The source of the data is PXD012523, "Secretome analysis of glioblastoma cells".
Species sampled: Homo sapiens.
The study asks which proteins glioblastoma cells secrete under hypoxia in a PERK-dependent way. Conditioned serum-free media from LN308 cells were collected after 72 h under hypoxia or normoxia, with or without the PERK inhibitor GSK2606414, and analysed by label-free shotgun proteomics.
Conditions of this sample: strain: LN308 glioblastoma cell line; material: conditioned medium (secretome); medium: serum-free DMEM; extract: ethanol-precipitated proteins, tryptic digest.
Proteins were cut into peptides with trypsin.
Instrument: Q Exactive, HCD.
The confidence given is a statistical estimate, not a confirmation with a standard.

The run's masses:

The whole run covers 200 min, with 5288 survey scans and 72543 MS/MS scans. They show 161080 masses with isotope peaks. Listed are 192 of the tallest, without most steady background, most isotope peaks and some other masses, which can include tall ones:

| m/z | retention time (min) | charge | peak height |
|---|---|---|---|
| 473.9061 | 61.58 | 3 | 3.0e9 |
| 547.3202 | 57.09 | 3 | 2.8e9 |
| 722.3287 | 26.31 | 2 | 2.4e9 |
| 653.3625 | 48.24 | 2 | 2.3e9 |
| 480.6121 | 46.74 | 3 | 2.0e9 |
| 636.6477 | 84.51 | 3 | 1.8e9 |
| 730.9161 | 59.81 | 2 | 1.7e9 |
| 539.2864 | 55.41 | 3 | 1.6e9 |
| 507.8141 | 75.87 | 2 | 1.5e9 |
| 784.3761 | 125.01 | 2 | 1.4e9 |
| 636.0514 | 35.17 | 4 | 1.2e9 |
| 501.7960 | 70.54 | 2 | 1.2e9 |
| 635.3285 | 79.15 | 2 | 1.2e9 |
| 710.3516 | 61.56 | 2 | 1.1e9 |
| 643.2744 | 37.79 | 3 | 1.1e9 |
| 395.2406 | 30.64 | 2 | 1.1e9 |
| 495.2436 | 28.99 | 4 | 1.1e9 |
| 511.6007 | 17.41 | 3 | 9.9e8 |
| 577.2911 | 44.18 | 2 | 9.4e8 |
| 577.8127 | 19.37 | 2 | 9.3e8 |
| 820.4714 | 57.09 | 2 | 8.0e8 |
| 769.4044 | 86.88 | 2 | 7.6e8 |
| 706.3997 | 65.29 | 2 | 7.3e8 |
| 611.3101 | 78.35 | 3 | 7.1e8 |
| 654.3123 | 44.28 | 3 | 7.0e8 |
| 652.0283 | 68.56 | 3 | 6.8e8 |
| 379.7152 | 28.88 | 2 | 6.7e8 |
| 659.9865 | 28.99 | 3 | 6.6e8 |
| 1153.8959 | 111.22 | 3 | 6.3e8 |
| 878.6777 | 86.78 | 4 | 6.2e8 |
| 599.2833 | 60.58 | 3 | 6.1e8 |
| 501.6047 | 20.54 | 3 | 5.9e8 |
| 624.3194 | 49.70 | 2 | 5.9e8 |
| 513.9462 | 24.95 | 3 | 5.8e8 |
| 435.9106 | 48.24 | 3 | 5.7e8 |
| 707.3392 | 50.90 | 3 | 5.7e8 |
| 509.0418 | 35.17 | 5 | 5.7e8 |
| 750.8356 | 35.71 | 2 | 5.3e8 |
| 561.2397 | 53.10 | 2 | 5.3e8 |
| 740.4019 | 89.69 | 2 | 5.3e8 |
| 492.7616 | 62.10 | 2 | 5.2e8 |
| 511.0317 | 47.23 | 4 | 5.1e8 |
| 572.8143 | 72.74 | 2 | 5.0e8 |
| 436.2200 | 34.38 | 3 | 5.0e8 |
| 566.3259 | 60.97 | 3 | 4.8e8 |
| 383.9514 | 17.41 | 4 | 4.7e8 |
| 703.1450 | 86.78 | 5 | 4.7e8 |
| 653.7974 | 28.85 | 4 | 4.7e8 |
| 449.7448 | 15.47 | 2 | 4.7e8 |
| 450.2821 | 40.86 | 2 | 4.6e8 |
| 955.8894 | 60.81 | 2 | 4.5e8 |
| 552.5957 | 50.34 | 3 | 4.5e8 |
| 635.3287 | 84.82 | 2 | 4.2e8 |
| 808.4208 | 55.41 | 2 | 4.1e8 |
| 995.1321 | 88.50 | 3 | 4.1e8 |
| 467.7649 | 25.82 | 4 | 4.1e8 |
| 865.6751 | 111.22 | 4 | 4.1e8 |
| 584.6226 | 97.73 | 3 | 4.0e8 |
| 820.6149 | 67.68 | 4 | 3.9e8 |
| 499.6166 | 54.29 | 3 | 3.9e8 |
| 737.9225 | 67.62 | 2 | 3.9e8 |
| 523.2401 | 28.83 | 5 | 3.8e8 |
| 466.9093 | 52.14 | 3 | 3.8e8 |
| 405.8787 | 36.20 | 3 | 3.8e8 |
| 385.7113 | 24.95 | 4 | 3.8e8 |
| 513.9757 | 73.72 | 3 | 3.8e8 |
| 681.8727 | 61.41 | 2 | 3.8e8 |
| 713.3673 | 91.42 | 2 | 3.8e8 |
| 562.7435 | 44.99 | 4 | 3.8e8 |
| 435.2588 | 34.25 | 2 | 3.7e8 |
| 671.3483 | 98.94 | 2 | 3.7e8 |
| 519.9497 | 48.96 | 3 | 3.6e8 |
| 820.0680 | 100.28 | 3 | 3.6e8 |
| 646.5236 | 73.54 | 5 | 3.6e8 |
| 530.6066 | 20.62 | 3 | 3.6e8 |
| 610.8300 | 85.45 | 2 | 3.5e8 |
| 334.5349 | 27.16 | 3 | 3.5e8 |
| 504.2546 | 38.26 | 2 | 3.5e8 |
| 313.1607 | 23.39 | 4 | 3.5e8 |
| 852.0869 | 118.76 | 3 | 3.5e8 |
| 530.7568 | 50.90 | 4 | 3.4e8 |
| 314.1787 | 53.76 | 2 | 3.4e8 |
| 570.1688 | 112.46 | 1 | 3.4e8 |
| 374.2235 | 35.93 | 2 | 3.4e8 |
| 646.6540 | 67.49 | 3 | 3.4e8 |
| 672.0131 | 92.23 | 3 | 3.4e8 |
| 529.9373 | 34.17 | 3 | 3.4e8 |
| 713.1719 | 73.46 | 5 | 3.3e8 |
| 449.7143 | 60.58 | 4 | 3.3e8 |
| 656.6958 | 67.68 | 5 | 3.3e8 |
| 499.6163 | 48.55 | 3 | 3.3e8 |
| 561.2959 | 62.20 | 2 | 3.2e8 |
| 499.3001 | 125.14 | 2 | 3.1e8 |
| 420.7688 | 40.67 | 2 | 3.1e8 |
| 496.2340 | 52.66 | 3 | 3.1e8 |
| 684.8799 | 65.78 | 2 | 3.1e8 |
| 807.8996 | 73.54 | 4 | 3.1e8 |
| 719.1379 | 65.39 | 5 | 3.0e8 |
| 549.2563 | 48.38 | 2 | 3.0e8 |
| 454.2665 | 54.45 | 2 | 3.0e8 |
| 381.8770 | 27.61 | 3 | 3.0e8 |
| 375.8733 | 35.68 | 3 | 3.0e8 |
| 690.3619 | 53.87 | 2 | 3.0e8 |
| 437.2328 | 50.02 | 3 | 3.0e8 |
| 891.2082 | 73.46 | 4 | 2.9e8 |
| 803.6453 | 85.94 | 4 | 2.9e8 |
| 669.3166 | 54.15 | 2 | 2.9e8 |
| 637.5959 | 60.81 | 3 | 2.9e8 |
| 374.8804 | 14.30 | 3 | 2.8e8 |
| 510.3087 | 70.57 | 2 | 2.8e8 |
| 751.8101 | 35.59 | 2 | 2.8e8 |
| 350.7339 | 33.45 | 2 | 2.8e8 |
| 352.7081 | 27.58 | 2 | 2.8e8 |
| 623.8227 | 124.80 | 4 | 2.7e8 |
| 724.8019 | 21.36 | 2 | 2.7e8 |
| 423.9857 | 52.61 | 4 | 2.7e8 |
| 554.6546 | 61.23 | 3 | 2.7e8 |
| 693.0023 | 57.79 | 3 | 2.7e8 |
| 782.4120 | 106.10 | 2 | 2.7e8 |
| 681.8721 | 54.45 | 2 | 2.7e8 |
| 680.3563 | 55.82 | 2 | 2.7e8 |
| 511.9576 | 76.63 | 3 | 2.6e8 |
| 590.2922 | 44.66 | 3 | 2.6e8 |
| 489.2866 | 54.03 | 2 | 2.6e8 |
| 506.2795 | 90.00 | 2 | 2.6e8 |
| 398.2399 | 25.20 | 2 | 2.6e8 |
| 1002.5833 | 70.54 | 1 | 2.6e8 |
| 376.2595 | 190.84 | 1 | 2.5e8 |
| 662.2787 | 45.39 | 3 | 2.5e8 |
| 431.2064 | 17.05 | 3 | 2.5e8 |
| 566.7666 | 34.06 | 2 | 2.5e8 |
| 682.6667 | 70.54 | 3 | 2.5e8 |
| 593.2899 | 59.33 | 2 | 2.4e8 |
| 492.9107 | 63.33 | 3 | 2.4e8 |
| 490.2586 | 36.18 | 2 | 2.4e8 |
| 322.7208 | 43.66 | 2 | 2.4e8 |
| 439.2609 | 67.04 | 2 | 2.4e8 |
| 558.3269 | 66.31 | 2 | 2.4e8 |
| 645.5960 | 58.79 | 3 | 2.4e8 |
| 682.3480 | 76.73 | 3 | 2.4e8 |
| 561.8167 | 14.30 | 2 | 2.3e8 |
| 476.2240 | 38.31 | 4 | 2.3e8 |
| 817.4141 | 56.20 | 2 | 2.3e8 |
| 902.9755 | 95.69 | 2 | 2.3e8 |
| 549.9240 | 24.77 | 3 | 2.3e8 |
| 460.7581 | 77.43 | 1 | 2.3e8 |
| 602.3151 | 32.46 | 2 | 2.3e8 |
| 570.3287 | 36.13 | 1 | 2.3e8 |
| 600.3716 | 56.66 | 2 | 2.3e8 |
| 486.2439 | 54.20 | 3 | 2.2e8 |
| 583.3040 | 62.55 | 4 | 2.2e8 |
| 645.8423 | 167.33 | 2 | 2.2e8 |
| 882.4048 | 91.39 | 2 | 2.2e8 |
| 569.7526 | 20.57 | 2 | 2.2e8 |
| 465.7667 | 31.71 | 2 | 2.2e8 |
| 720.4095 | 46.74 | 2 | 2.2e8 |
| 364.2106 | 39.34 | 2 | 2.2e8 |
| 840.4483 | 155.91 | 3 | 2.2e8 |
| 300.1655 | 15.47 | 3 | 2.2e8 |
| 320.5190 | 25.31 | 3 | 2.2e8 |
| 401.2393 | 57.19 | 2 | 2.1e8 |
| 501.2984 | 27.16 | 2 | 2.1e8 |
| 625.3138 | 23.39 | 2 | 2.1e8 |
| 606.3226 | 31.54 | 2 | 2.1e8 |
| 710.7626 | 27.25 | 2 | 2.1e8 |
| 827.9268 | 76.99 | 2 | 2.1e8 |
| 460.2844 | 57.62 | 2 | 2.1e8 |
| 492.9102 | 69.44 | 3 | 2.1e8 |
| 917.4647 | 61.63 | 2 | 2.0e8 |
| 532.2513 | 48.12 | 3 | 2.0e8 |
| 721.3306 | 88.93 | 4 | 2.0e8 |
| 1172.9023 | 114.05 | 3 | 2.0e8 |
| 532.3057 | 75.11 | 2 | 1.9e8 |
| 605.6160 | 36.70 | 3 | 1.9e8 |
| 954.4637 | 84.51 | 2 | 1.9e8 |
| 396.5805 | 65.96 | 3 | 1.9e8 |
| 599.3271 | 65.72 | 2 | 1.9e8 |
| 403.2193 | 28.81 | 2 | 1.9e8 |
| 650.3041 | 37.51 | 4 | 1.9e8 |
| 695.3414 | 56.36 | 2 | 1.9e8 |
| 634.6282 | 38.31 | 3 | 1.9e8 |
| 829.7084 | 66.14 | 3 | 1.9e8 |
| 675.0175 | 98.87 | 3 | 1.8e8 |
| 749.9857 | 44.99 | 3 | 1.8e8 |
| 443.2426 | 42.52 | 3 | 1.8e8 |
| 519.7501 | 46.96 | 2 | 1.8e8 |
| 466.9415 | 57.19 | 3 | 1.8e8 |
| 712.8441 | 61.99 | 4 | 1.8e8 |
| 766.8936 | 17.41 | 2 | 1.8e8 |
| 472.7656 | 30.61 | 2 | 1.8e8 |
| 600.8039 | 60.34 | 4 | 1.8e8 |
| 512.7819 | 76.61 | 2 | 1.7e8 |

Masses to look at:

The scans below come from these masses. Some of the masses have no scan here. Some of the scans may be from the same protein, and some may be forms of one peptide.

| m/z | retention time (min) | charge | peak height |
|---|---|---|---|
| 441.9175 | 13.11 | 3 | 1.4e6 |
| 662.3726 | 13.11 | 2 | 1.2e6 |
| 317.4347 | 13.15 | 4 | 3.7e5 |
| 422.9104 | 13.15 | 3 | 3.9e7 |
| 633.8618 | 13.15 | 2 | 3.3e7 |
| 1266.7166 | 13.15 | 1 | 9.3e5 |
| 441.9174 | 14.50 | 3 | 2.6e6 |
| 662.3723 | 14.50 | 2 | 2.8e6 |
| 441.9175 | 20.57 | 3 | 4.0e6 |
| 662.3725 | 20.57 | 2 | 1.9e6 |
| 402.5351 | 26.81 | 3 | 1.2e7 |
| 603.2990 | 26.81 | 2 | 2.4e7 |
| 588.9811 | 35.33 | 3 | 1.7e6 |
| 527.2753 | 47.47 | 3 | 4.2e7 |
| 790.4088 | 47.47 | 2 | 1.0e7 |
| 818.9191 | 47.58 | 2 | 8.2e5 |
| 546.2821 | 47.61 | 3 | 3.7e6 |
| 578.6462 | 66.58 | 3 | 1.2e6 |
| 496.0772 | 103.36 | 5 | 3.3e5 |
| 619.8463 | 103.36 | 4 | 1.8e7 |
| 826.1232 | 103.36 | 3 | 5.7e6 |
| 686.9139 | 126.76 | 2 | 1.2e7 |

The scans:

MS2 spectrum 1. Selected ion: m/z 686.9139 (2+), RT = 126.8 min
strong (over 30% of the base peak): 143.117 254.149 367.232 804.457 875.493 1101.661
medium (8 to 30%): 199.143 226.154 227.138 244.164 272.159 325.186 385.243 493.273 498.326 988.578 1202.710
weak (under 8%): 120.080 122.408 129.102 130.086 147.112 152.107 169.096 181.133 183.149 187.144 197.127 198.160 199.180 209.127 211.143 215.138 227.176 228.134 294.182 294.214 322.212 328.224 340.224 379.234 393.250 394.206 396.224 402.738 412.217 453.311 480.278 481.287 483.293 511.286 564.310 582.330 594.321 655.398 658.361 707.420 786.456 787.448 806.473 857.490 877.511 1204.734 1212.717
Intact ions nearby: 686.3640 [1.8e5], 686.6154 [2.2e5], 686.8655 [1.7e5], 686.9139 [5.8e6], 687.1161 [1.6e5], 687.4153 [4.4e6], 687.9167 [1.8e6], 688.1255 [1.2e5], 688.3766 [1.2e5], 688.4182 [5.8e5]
Peptide: [+57.0215]-LTLLAPLNSVFK 85%
Protein: Transforming growth factor-beta-induced protein ig-h3 (TGFBI, Q15582)
Matched peaks:
ion	m/z
Imm-F	120.080
y_1-H2O+	129.102
y_1-NH3+	130.086
a_1+	143.117
y_1+	147.112
AP internal	169.096
PL-CO internal	183.149
TL-CO internal	187.144
TL-H2O internal	197.127
LL-CO internal	199.180
PL internal	211.143
TL internal	215.138
LL internal	227.176
LN internal	228.134
a_2+	244.164
b_2-H2O+	254.149
b_2+	272.159
y_2+	294.182
PLN internal	325.186
TLL internal	328.224
b_3-H2O+	367.232
b_3+	385.243
y_3+	393.250
APLN internal	396.224
PLNS internal	412.217
y_4+	480.278
b_4+	498.326
PLNSV internal	511.286
y_5+	594.321
y_7+	804.457
y_8-H2O+	857.490
y_8+	875.493
y_9+	988.578
y_10+	1101.661
y_11+	1202.710

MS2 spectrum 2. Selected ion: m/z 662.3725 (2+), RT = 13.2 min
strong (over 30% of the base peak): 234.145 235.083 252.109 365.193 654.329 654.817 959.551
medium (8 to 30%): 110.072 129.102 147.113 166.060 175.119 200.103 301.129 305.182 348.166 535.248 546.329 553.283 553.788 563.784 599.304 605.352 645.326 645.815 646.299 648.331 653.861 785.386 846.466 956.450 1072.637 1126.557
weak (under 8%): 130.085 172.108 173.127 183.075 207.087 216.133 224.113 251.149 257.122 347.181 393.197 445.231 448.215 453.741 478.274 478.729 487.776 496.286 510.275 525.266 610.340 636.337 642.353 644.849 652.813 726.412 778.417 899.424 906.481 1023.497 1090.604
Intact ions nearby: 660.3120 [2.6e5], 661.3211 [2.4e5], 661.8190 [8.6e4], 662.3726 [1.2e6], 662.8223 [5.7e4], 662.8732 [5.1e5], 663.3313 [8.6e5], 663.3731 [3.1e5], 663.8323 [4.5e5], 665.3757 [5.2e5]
Peptide: NHIIK[+57.0215]DQLASK 60%; or NHIIKD[+57.0215]QLASK 15%
Protein: Transforming growth factor-beta-induced protein ig-h3 (TGFBI, Q15582), if the peptide is right
Matched peaks, taking the likeliest candidate:
ion	m/z
Imm-H	110.072
y_1-H2O+	129.102
y_1-NH3+	130.085
y_1+	147.113
y_2-H2O+	216.133
a_2+	224.113
y_2+	234.145
b_2-NH3+	235.083
HI internal	251.149
b_2+	252.109
y_3+	305.182
b_3-H2O+	347.181
b_3-NH3+	348.166
b_3+	365.193
b_7-NH3++	445.231
b_7++	453.741
b_4+	478.274
y_5+	546.329
y_10++	605.352
prec-NH3++	653.861
b_6+	778.417
y_7+	846.466
b_7+	906.481
y_8+	959.551
y_9+	1072.637
b_9+	1090.604

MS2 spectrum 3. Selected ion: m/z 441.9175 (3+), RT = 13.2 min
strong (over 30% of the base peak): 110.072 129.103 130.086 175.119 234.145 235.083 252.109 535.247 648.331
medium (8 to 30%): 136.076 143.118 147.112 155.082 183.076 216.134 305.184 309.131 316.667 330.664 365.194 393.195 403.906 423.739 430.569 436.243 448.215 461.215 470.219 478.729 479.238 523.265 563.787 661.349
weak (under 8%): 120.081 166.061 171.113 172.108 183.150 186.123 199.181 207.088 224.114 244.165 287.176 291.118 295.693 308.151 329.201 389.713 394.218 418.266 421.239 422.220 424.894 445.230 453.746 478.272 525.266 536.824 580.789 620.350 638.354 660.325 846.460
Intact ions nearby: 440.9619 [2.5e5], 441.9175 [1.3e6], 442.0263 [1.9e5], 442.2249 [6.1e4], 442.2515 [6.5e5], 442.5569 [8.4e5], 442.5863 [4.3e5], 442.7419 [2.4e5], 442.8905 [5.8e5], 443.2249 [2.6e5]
Peptide: NHIIK[+57.0215]DQLASK 75%
Protein: Transforming growth factor-beta-induced protein ig-h3 (TGFBI, Q15582), if the peptide is right
Matched peaks:
ion	m/z
Imm-H	110.072
y_1-H2O+	129.103
y_1-NH3+	130.086
y_1+	147.112
y_2-H2O+	216.134
a_2+	224.114
y_2+	234.145
b_2-NH3+	235.083
b_2+	252.109
y_3-H2O+	287.176
y_3+	305.184
b_3+	365.194
b_6++	389.713
y_10+++	403.906
y_4+	418.266
y_7++	423.739
prec-NH3+++	436.243
b_7-NH3++	445.230
b_7++	453.746
b_4+	478.272
y_9++	536.824
y_6+	661.349
y_7+	846.460

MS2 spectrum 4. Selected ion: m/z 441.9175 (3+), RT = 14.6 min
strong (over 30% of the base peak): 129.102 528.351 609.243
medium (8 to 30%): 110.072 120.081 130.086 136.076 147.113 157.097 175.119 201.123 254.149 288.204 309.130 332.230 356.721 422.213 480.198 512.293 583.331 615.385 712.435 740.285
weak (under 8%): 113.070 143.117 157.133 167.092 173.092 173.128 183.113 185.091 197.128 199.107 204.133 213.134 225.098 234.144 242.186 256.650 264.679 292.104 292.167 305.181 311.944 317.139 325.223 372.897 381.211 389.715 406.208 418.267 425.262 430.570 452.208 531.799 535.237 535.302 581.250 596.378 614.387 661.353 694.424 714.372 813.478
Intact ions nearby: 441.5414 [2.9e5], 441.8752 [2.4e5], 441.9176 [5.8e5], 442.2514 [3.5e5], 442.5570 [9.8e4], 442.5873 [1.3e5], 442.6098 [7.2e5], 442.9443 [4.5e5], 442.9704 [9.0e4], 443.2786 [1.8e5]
Peptide: [+57.0215]-NHIIKDQLASK 50%; or NH[+57.0215]IIKDQLASK 25%
Protein: Transforming growth factor-beta-induced protein ig-h3 (TGFBI, Q15582), if the peptide is right
Matched peaks, taking the likeliest candidate:
ion	m/z
Imm-H	110.072
y_1-H2O+	129.102
y_1-NH3+	130.086
y_1+	147.113
y_4-NH3++	201.123
y_2+	234.144
b_2-NH3+	292.104
y_3+	305.181
b_2+	309.130
b_6++	389.715
y_4+	418.267
b_3+	422.213
b_4+	535.302
y_6+	661.353

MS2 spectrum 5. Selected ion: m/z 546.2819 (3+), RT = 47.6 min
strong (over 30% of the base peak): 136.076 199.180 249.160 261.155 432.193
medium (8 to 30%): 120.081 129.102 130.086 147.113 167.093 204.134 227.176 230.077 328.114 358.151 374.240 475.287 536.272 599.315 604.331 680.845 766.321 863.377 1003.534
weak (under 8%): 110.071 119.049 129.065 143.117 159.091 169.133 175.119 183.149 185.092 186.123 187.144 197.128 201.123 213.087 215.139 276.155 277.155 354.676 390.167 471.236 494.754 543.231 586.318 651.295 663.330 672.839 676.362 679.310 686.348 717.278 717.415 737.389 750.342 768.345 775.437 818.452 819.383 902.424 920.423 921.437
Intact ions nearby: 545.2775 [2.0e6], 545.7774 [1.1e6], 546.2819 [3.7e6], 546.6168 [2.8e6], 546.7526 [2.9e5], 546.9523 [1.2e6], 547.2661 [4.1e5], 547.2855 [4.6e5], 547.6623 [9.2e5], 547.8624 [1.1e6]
Peptide: YLYH[+57.0215]GQTLETLGGK 75%
Protein: Transforming growth factor-beta-induced protein ig-h3 (TGFBI, Q15582), if the peptide is right
Matched peaks:
ion	m/z
Imm-H	110.071
y_1-H2O+	129.102
y_1-NH3+	130.086
Imm-Y	136.076
y_1+	147.113
y_2-H2O+	186.123
TL-CO internal	187.144
TL-H2O internal	197.128
y_2+	204.134
TL internal	215.139
a_2+	249.160
y_3+	261.155
b_2+	277.155
YH[+57.0215] internal	358.151
y_4+	374.240
LYH[+57.0215] internal	471.236
y_5+	475.287
YH[+57.0215]GQ internal	543.231
y_6-H2O+	586.318
y_11++	599.315
y_6+	604.331
y_12++	680.845
y_7+	717.415
y_13++	737.389
b_6+	819.383
b_7-H2O+	902.424
b_7+	920.423
y_10+	1003.534

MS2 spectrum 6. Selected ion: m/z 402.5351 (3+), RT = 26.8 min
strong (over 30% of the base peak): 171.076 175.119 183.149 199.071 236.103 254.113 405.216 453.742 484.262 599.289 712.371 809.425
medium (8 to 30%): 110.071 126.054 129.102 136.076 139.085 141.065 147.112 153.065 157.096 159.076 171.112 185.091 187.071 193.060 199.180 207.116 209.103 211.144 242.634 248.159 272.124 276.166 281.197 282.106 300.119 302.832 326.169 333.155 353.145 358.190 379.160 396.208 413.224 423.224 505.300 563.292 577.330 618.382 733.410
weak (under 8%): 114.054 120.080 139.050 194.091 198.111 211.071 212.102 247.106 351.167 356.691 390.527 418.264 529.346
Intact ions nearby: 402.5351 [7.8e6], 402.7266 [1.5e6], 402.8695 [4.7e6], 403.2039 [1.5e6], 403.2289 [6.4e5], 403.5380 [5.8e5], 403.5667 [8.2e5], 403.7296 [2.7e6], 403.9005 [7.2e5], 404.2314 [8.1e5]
Peptide: [+26.0157]-DGTPPIDAHTR 85%
Protein: Transforming growth factor-beta-induced protein ig-h3 (TGFBI, Q15582)
Matched peaks:
ion	m/z
Imm-H	110.071
a_1+	114.054
GT-H2O internal	141.065
GT internal	159.076
a_2+	171.076
y_1+	175.119
PI-CO internal	183.149
DA internal	187.071
y_3-H2O++	198.111
b_2+	199.071
y_3++	207.116
AH internal	209.103
PI internal	211.144
y_4++	242.634
a_3+	272.124
y_2+	276.166
b_3-H2O+	282.106
b_3+	300.119
y_8+++	302.832
PID internal	326.169
y_6++	356.691
b_4-H2O+	379.160
y_7-H2O++	396.208
y_7++	405.216
y_3+	413.224
PPID internal	423.224
y_8++	453.742
y_4+	484.262
y_5+	599.289
y_6+	712.371
y_7+	809.425

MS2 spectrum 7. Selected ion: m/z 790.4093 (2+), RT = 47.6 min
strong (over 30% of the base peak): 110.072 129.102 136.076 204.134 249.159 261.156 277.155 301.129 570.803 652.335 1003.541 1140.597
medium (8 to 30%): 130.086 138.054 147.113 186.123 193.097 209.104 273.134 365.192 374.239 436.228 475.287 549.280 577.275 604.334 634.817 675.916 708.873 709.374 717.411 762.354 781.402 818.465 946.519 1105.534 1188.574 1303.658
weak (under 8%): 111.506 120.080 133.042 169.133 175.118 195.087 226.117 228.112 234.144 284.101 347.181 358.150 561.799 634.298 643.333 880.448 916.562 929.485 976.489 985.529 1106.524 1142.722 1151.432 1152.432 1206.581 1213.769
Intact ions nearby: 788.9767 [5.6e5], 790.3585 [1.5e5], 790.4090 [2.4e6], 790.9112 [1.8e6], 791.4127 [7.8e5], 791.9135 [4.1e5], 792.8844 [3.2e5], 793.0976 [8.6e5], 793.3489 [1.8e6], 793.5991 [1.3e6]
Peptide: YLYHGQTLETLGGK 99%
Protein: Transforming growth factor-beta-induced protein ig-h3 (TGFBI, Q15582)
Matched peaks:
ion	m/z
Imm-H	110.072
y_1-H2O+	129.102
y_1-NH3+	130.086
Imm-Y	136.076
y_1+	147.113
y_2-H2O+	186.123
HG internal	195.087
y_2+	204.134
a_2+	249.159
y_3+	261.156
YH-CO internal	273.134
b_2+	277.155
YH internal	301.129
YHG internal	358.150
y_4+	374.239
y_5+	475.287
a_4+	549.280
y_11-H2O++	561.799
y_11++	570.803
b_4+	577.275
y_6+	604.334
b_5+	634.298
y_12-H2O++	643.333
y_12++	652.335
y_13++	708.873
y_13++ iso1	709.374
y_7+	717.411
b_6+	762.354
prec-H2O++	781.402
y_8+	818.465
y_9-NH3+	929.485
y_9+	946.519
b_8+	976.489
y_10-H2O+	985.529
y_10+	1003.541
b_9+	1105.534
y_11+	1140.597
b_10-H2O+	1188.574
b_10+	1206.581
y_12+	1303.658

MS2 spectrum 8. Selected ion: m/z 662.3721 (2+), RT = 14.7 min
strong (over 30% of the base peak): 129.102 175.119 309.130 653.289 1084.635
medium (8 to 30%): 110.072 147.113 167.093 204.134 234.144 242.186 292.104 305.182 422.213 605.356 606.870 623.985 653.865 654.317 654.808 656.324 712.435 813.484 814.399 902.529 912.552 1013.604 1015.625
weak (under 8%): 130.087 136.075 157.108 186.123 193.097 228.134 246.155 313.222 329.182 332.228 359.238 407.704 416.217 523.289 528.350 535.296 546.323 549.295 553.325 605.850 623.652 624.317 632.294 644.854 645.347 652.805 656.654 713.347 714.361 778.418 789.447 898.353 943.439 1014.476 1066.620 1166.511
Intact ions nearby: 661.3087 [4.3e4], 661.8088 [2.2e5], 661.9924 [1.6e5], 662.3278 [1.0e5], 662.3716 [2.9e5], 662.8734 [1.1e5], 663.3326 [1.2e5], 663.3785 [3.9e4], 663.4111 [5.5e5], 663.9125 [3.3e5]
Peptide: NH[+57.0215]IIKDQLASK 60%; or [+57.0215]-NHIIKDQLASK 15%
Protein: Transforming growth factor-beta-induced protein ig-h3 (TGFBI, Q15582), if the peptide is right
Matched peaks, taking the likeliest candidate:
ion	m/z
Imm-H	110.072
y_1-H2O+	129.102
y_1-NH3+	130.087
y_1+	147.113
y_2+	234.144
b_2-NH3+	292.104
y_3+	305.182
b_2+	309.130
b_3+	422.213
b_4+	535.296
y_5+	546.323
y_10++	605.356
prec-NH3++	653.865
b_6+	778.418
y_7+	789.447
y_8+	902.529

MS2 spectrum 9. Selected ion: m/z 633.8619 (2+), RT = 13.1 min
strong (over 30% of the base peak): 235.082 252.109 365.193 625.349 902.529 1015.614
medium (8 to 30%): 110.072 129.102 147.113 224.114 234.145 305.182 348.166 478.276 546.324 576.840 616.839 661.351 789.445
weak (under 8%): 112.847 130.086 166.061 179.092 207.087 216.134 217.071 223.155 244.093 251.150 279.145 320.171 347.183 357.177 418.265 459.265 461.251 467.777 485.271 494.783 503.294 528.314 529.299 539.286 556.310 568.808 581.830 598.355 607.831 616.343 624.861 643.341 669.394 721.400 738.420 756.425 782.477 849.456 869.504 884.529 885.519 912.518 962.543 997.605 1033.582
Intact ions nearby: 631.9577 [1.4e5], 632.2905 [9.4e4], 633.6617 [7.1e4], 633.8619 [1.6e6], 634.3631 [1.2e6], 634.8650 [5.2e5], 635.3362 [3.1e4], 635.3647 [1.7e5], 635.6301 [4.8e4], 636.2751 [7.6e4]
Peptide: NHIIKDQLASK 99%
Protein: Transforming growth factor-beta-induced protein ig-h3 (TGFBI, Q15582)
Matched peaks:
ion	m/z
Imm-H	110.072
y_1-H2O+	129.102
y_1-NH3+	130.086
y_1+	147.113
y_2-H2O+	216.134
HI-CO internal	223.155
a_2+	224.114
y_2+	234.145
b_2-NH3+	235.082
DQ internal	244.093
HI internal	251.150
b_2+	252.109
y_3+	305.182
b_3-H2O+	347.183
b_3-NH3+	348.166
DQL internal	357.177
b_3+	365.193
y_4+	418.265
b_4-NH3+	461.251
b_4+	478.276
IKDQ internal	485.271
y_5-H2O+	528.314
y_5-NH3+	529.299
y_5+	546.324
y_10++	576.840
prec-H2O++	624.861
prec-NH3++	625.349
y_6-H2O+	643.341
y_6+	661.351
b_6+	721.400
y_7+	789.445
b_7+	849.456
y_8+	902.529
b_8+	962.543
y_9-H2O+	997.605
y_9+	1015.614
b_9+	1033.582

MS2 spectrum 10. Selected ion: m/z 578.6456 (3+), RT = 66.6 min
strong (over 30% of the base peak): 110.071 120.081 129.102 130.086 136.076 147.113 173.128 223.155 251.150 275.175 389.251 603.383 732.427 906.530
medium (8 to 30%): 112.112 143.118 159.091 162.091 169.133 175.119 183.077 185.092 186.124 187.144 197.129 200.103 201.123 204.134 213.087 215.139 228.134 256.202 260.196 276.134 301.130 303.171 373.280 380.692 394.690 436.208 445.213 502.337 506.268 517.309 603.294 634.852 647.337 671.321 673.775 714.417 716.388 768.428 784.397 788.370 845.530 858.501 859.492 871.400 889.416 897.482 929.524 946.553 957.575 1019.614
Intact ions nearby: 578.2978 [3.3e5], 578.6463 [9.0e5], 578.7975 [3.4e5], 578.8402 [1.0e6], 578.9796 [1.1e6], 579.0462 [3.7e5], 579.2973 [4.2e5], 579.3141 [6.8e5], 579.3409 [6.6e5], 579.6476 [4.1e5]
Peptide: [+26.0157]-YLYHGQTLETLGGKK 75%
Protein: Transforming growth factor-beta-induced protein ig-h3 (TGFBI, Q15582), if the peptide is right
Matched peaks:
ion	m/z
Imm-H	110.071
y_1-H2O+	129.102
y_1-NH3+	130.086
Imm-Y	136.076
y_1+	147.113
a_1+	162.091
GK internal	186.124
TL-CO internal	187.144
TL-H2O internal	197.129
TL internal	215.139
LGG internal	228.134
a_2+	275.175
YH internal	301.130
b_2+	303.171
y_4+	389.251
b_6++	394.690
b_7-H2O++	436.208
b_7++	445.213
y_5+	502.337
b_4+	603.294
y_6+	603.383
y_12++	634.852
y_7-H2O+	714.417
y_13++	716.388
y_7+	732.427
b_6+	788.370
b_7-H2O+	871.400
b_7+	889.416
y_9-NH3+	929.524
y_9+	946.553

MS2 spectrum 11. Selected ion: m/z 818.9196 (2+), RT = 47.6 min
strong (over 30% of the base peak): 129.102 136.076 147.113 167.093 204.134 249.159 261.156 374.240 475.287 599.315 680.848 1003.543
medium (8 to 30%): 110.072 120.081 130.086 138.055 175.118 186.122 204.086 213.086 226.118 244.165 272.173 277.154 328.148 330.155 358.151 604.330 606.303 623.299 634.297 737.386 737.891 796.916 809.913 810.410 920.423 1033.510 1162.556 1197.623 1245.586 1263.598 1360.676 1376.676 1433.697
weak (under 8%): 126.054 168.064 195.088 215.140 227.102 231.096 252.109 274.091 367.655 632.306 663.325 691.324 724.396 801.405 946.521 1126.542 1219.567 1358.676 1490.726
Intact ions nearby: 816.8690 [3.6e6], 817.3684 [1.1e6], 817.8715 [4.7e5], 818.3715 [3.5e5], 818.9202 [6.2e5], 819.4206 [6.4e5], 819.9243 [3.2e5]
Compared with scan 7, this peptide measures about 57.02 Da heavier. The peaks in common include scan 7's y_1+, y_2+, y_3+, y_4+, y_5+, y_6+, y_9+ and y_10+. Moved by the same mass: scan 7's b_4+ to 634.297, b_5+ to 691.324, b_8+ to 1033.510, b_9+ to 1162.556, b_10+ to 1263.598.
Peptide: YLYH[+57.0215]GQTLETLGGK 90%
Protein: Transforming growth factor-beta-induced protein ig-h3 (TGFBI, Q15582)
Matched peaks:
ion	m/z
Imm-H	110.072
y_1-H2O+	129.102
y_1-NH3+	130.086
Imm-Y	136.076
y_1+	147.113
y_2-H2O+	186.122
y_2+	204.134
ET-H2O internal	213.086
TL internal	215.140
ET internal	231.096
a_2+	249.159
H[+57.0215]G internal	252.109
y_3+	261.156
b_2+	277.154
YH[+57.0215]-CO internal	330.155
YH[+57.0215] internal	358.151
y_4+	374.240
y_5+	475.287
y_11++	599.315
y_6+	604.330
a_4+	606.303
b_10-H2O++	623.299
b_10++	632.306
b_4+	634.297
a_5+	663.325
y_12++	680.848
b_5+	691.324
y_13++	737.386
y_13++ iso1	737.891
prec-H2O++	809.913
prec-NH3++	810.410
b_7+	920.423
y_9+	946.521
y_10+	1003.543
b_8+	1033.510
b_9+	1162.556
y_11+	1197.623
b_10-H2O+	1245.586
b_10+	1263.598
b_11-H2O+	1358.676
y_12+	1360.676
b_11+	1376.676
b_12+	1433.697
b_13+	1490.726

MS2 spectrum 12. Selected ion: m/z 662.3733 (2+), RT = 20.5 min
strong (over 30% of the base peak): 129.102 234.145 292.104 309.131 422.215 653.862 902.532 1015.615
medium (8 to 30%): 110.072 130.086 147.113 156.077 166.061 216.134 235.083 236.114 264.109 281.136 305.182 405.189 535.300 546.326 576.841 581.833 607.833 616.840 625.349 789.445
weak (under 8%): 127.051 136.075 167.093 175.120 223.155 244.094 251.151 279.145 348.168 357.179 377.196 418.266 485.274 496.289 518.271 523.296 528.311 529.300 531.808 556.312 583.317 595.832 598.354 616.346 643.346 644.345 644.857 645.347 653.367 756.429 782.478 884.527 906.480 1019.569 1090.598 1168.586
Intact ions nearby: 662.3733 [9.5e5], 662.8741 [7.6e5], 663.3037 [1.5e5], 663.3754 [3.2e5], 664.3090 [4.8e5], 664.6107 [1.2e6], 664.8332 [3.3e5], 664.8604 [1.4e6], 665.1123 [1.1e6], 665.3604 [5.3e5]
Relative to scan 9, the neutral mass is about 57.02 Da heavier. The peaks in common include scan 9's y_2+, y_3+, y_4+, y_5+, y_7+, y_8+, y_9+ and y_10++. Moved by the same mass: that scan's b_2+ to 309.131, b_3+ to 422.215, b_4+ to 535.300, b_7+ to 906.480, b_8+ to 1019.569.
Peptide: [+57.0215]-NHIIKDQLASK 85%
Protein: Transforming growth factor-beta-induced protein ig-h3 (TGFBI, Q15582)
Matched peaks:
ion	m/z
Imm-H	110.072
y_1-H2O+	129.102
y_1-NH3+	130.086
y_1+	147.113
y_2-H2O+	216.134
HI-CO internal	223.155
y_2+	234.145
DQ internal	244.094
HI internal	251.151
a_2+	281.136
b_2-NH3+	292.104
y_3+	305.182
b_2+	309.131
DQL internal	357.179
b_3-NH3+	405.189
y_4+	418.266
b_3+	422.215
IKDQ internal	485.274
b_4-NH3+	518.271
y_5-H2O+	528.311
y_5-NH3+	529.300
b_4+	535.300
y_5+	546.326
y_10++	576.841
y_6-H2O+	643.346
prec-H2O++	653.367
prec-NH3++	653.862
y_7+	789.445
y_8-H2O+	884.527
y_8+	902.532
b_7+	906.480
y_9+	1015.615
b_8+	1019.569
b_9+	1090.598

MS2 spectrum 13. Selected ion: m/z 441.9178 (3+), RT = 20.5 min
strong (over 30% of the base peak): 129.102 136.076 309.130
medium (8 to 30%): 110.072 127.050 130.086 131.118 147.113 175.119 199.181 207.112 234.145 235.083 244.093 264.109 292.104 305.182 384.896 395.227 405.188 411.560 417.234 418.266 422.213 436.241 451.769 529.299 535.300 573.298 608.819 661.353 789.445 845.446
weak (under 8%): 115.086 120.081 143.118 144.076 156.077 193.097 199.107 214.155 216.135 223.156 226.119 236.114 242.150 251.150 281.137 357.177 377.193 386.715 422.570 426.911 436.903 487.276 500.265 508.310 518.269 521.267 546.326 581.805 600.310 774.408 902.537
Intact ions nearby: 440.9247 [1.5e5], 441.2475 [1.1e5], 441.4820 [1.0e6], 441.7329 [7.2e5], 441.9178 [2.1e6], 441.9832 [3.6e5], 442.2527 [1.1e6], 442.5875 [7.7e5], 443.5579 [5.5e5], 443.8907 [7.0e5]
Peptide: [+57.0215]-NHIIKDQLASK 45%; or NH[+57.0215]IIKDQLASK 30%
Protein: Transforming growth factor-beta-induced protein ig-h3 (TGFBI, Q15582), if the peptide is right
Matched peaks, taking the likeliest candidate:
ion	m/z
Imm-H	110.072
y_1-H2O+	129.102
y_1-NH3+	130.086
a_1+	144.076
y_1+	147.113
QL-CO internal	214.155
y_2-H2O+	216.135
HI-CO internal	223.156
y_2+	234.145
QL internal	242.150
DQ internal	244.093
HI internal	251.150
a_2+	281.137
b_2-NH3+	292.104
y_3+	305.182
b_2+	309.130
DQL internal	357.177
y_10+++	384.896
y_7-NH3++	386.715
y_7++	395.227
b_3-NH3+	405.188
y_4+	418.266
b_3+	422.213
prec-NH3+++	436.241
y_8++	451.769
y_9++	508.310
b_4-NH3+	518.269
y_5-NH3+	529.299
b_4+	535.300
y_5+	546.326
y_6+	661.353
y_7+	789.445
y_8+	902.537

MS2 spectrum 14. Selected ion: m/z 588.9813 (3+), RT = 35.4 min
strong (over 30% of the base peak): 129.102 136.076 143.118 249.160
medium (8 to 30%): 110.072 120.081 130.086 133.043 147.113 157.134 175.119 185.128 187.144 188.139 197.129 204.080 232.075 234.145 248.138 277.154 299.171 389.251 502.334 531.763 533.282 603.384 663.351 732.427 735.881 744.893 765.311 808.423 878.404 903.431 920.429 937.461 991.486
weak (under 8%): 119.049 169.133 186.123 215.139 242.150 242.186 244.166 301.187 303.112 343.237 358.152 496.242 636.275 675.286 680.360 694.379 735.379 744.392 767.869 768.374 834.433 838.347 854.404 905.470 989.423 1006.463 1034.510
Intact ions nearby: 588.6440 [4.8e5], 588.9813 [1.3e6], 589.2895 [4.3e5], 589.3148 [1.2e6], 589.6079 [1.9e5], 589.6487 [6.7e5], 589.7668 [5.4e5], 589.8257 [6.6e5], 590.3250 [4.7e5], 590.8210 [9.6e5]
Compared with scan 11, the neutral mass is about 128.10 Da heavier. Recurring here: scan 11's b_2+, b_7+ and y_1+. Shifted by that mass, divided by the ion's charge: that scan's y_3+ to 389.251 (y_4+ here), y_4+ to 502.334 (y_5+ here), y_5+ to 603.384 (y_6+ here), y_6+ to 732.427 (y_7+ here), y_12++ to 744.893 (y_13++ here).
Peptide: YLYH[+57.0215]GQTLETLGGKK 70%
Protein: Transforming growth factor-beta-induced protein ig-h3 (TGFBI, Q15582), if the peptide is right
Matched peaks:
ion	m/z
Imm-H	110.072
y_1-H2O+	129.102
y_1-NH3+	130.086
Imm-Y	136.076
y_1+	147.113
a_2+	249.160
b_2+	277.154
y_4+	389.251
y_5+	502.334
y_6+	603.384
y_7+	732.427
y_13-H2O++	735.881
y_13++	744.893
b_7+	920.429

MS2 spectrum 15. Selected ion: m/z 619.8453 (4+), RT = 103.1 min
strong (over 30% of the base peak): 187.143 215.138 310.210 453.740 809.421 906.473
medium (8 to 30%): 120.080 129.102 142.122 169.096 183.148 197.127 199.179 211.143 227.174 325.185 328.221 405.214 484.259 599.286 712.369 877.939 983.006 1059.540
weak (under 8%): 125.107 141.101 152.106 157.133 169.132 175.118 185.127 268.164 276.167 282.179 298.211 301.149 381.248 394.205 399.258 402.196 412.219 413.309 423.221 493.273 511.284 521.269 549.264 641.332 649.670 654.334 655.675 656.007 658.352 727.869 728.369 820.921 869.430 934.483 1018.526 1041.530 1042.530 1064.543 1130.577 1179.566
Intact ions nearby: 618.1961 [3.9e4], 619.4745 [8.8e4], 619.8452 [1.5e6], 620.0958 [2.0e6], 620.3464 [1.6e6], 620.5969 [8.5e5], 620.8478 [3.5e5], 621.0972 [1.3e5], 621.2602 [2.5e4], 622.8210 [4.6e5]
Against scan 6, this peptide measures about 1270.77 Da heavier. Recurring here: that scan's y_1+, y_2+, y_4+, y_5+, y_6+, y_7+, y_7++ and y_8++.
Peptide: LTLLAPLNSVFKDGTPPIDAHTR 99%
Protein: Transforming growth factor-beta-induced protein ig-h3 (TGFBI, Q15582)
Matched peaks:
ion	m/z
Imm-F	120.080
AP-CO internal	141.101
LA-CO internal	157.133
AP internal	169.096
y_1+	175.118
PL-CO internal	183.148
LA internal	185.127
a_2+	187.143
b_2-H2O+	197.127
LL-CO internal	199.179
PL internal	211.143
b_2+	215.138
LL internal	227.174
y_2+	276.167
LAP internal	282.179
LLA internal	298.211
NSV internal	301.149
b_3-H2O+	310.210
PLN internal	325.185
b_3+	328.221
TLLA internal	399.258
KDGT internal	402.196
y_7++	405.214
PLNS internal	412.219
PPID internal	423.221
y_8++	453.740
y_4+	484.259
PLNSV internal	511.284
y_5+	599.286
y_12++	654.334
y_18+++	655.675
y_18+++ iso1	656.007
PLNSVF internal	658.352
y_6+	712.369
y_13++	727.869
y_13++ iso1	728.369
y_7+	809.421
y_15++	820.921
y_16-NH3++	869.430
y_16++	877.939
y_8+	906.473
y_17++	934.483
y_18++	983.006
y_19++	1018.526
y_10+	1064.543
y_11+	1179.566

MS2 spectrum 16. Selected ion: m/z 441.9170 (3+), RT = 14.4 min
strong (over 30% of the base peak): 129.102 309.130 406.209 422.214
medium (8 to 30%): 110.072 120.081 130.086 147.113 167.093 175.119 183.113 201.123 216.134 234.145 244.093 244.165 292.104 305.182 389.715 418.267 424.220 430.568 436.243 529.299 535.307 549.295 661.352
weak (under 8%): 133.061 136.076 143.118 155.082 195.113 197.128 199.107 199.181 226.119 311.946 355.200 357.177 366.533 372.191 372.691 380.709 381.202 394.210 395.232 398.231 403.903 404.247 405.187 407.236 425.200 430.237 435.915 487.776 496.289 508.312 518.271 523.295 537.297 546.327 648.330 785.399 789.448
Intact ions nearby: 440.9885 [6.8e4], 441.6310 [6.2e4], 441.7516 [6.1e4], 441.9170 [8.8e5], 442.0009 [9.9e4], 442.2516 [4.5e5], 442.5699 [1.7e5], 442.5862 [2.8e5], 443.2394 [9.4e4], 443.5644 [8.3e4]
Peptide: NH[+57.0215]IIKDQLASK 45%; or [+57.0215]-NHIIKDQLASK 30%
Protein: Transforming growth factor-beta-induced protein ig-h3 (TGFBI, Q15582), if the peptide is right
Matched peaks, taking the likeliest candidate:
ion	m/z
Imm-H	110.072
y_1-H2O+	129.102
y_1-NH3+	130.086
y_1+	147.113
y_4-NH3++	201.123
y_2-H2O+	216.134
y_2+	234.145
DQ internal	244.093
b_2-NH3+	292.104
y_3+	305.182
b_2+	309.130
DQL internal	357.177
KDQ internal	372.191
b_6-H2O++	380.709
b_6-NH3++	381.202
b_6++	389.715
y_7++	395.232
y_10+++	403.903
b_3-NH3+	405.187
y_4+	418.267
b_3+	422.214
prec-H2O+++	435.915
prec-NH3+++	436.243
y_9++	508.312
b_4-NH3+	518.271
y_5-NH3+	529.299
b_9-NH3++	537.297
y_5+	546.327
y_6+	661.352
y_7+	789.448

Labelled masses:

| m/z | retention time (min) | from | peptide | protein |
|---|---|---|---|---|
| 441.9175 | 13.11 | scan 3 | NHIIK[+57.0215]DQLASK (uncertain) | TGFBI, if the peptide is right |
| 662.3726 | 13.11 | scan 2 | NHIIK[+57.0215]DQLASK (uncertain) | TGFBI, if the peptide is right |
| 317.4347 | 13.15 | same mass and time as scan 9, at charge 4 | NHIIKDQLASK | TGFBI |
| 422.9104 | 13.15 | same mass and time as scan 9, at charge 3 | NHIIKDQLASK | TGFBI |
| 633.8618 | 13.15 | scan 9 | NHIIKDQLASK | TGFBI |
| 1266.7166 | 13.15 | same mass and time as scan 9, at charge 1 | NHIIKDQLASK | TGFBI |
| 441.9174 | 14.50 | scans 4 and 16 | [+57.0215]-NHIIKDQLASK (only a guess) | TGFBI, if the peptide is right |
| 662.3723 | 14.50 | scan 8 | NH[+57.0215]IIKDQLASK (uncertain) | TGFBI, if the peptide is right |
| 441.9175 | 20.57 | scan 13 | [+57.0215]-NHIIKDQLASK (only a guess) | TGFBI, if the peptide is right |
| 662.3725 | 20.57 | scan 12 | [+57.0215]-NHIIKDQLASK | TGFBI |
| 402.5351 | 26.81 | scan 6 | [+26.0157]-DGTPPIDAHTR | TGFBI |
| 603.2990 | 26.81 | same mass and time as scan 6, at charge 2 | [+26.0157]-DGTPPIDAHTR | TGFBI |
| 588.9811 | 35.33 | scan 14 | YLYH[+57.0215]GQTLETLGGKK (uncertain) | TGFBI, if the peptide is right |
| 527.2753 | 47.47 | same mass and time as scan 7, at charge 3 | YLYHGQTLETLGGK | TGFBI |
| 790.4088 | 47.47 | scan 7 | YLYHGQTLETLGGK | TGFBI |
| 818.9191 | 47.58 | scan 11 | YLYH[+57.0215]GQTLETLGGK | TGFBI |
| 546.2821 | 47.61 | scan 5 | YLYH[+57.0215]GQTLETLGGK (uncertain) | TGFBI, if the peptide is right |
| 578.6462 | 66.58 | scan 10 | [+26.0157]-YLYHGQTLETLGGKK (uncertain) | TGFBI, if the peptide is right |
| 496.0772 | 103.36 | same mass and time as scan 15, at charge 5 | LTLLAPLNSVFKDGTPPIDAHTR | TGFBI |
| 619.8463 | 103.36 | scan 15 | LTLLAPLNSVFKDGTPPIDAHTR | TGFBI |
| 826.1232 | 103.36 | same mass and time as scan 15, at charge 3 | LTLLAPLNSVFKDGTPPIDAHTR | TGFBI |
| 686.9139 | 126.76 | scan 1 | [+57.0215]-LTLLAPLNSVFK | TGFBI |

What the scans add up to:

- Scans 1, 6, 7, 9, 11, 12 and 15: 5 peptides of Transforming growth factor-beta-induced protein ig-h3 (TGFBI, Q15582). These scans cover residues 410-432 and 437-461 of its 683 residues. Scans 2, 3, 4, 5, 8, 10, 13, 14 and 16 may belong here too.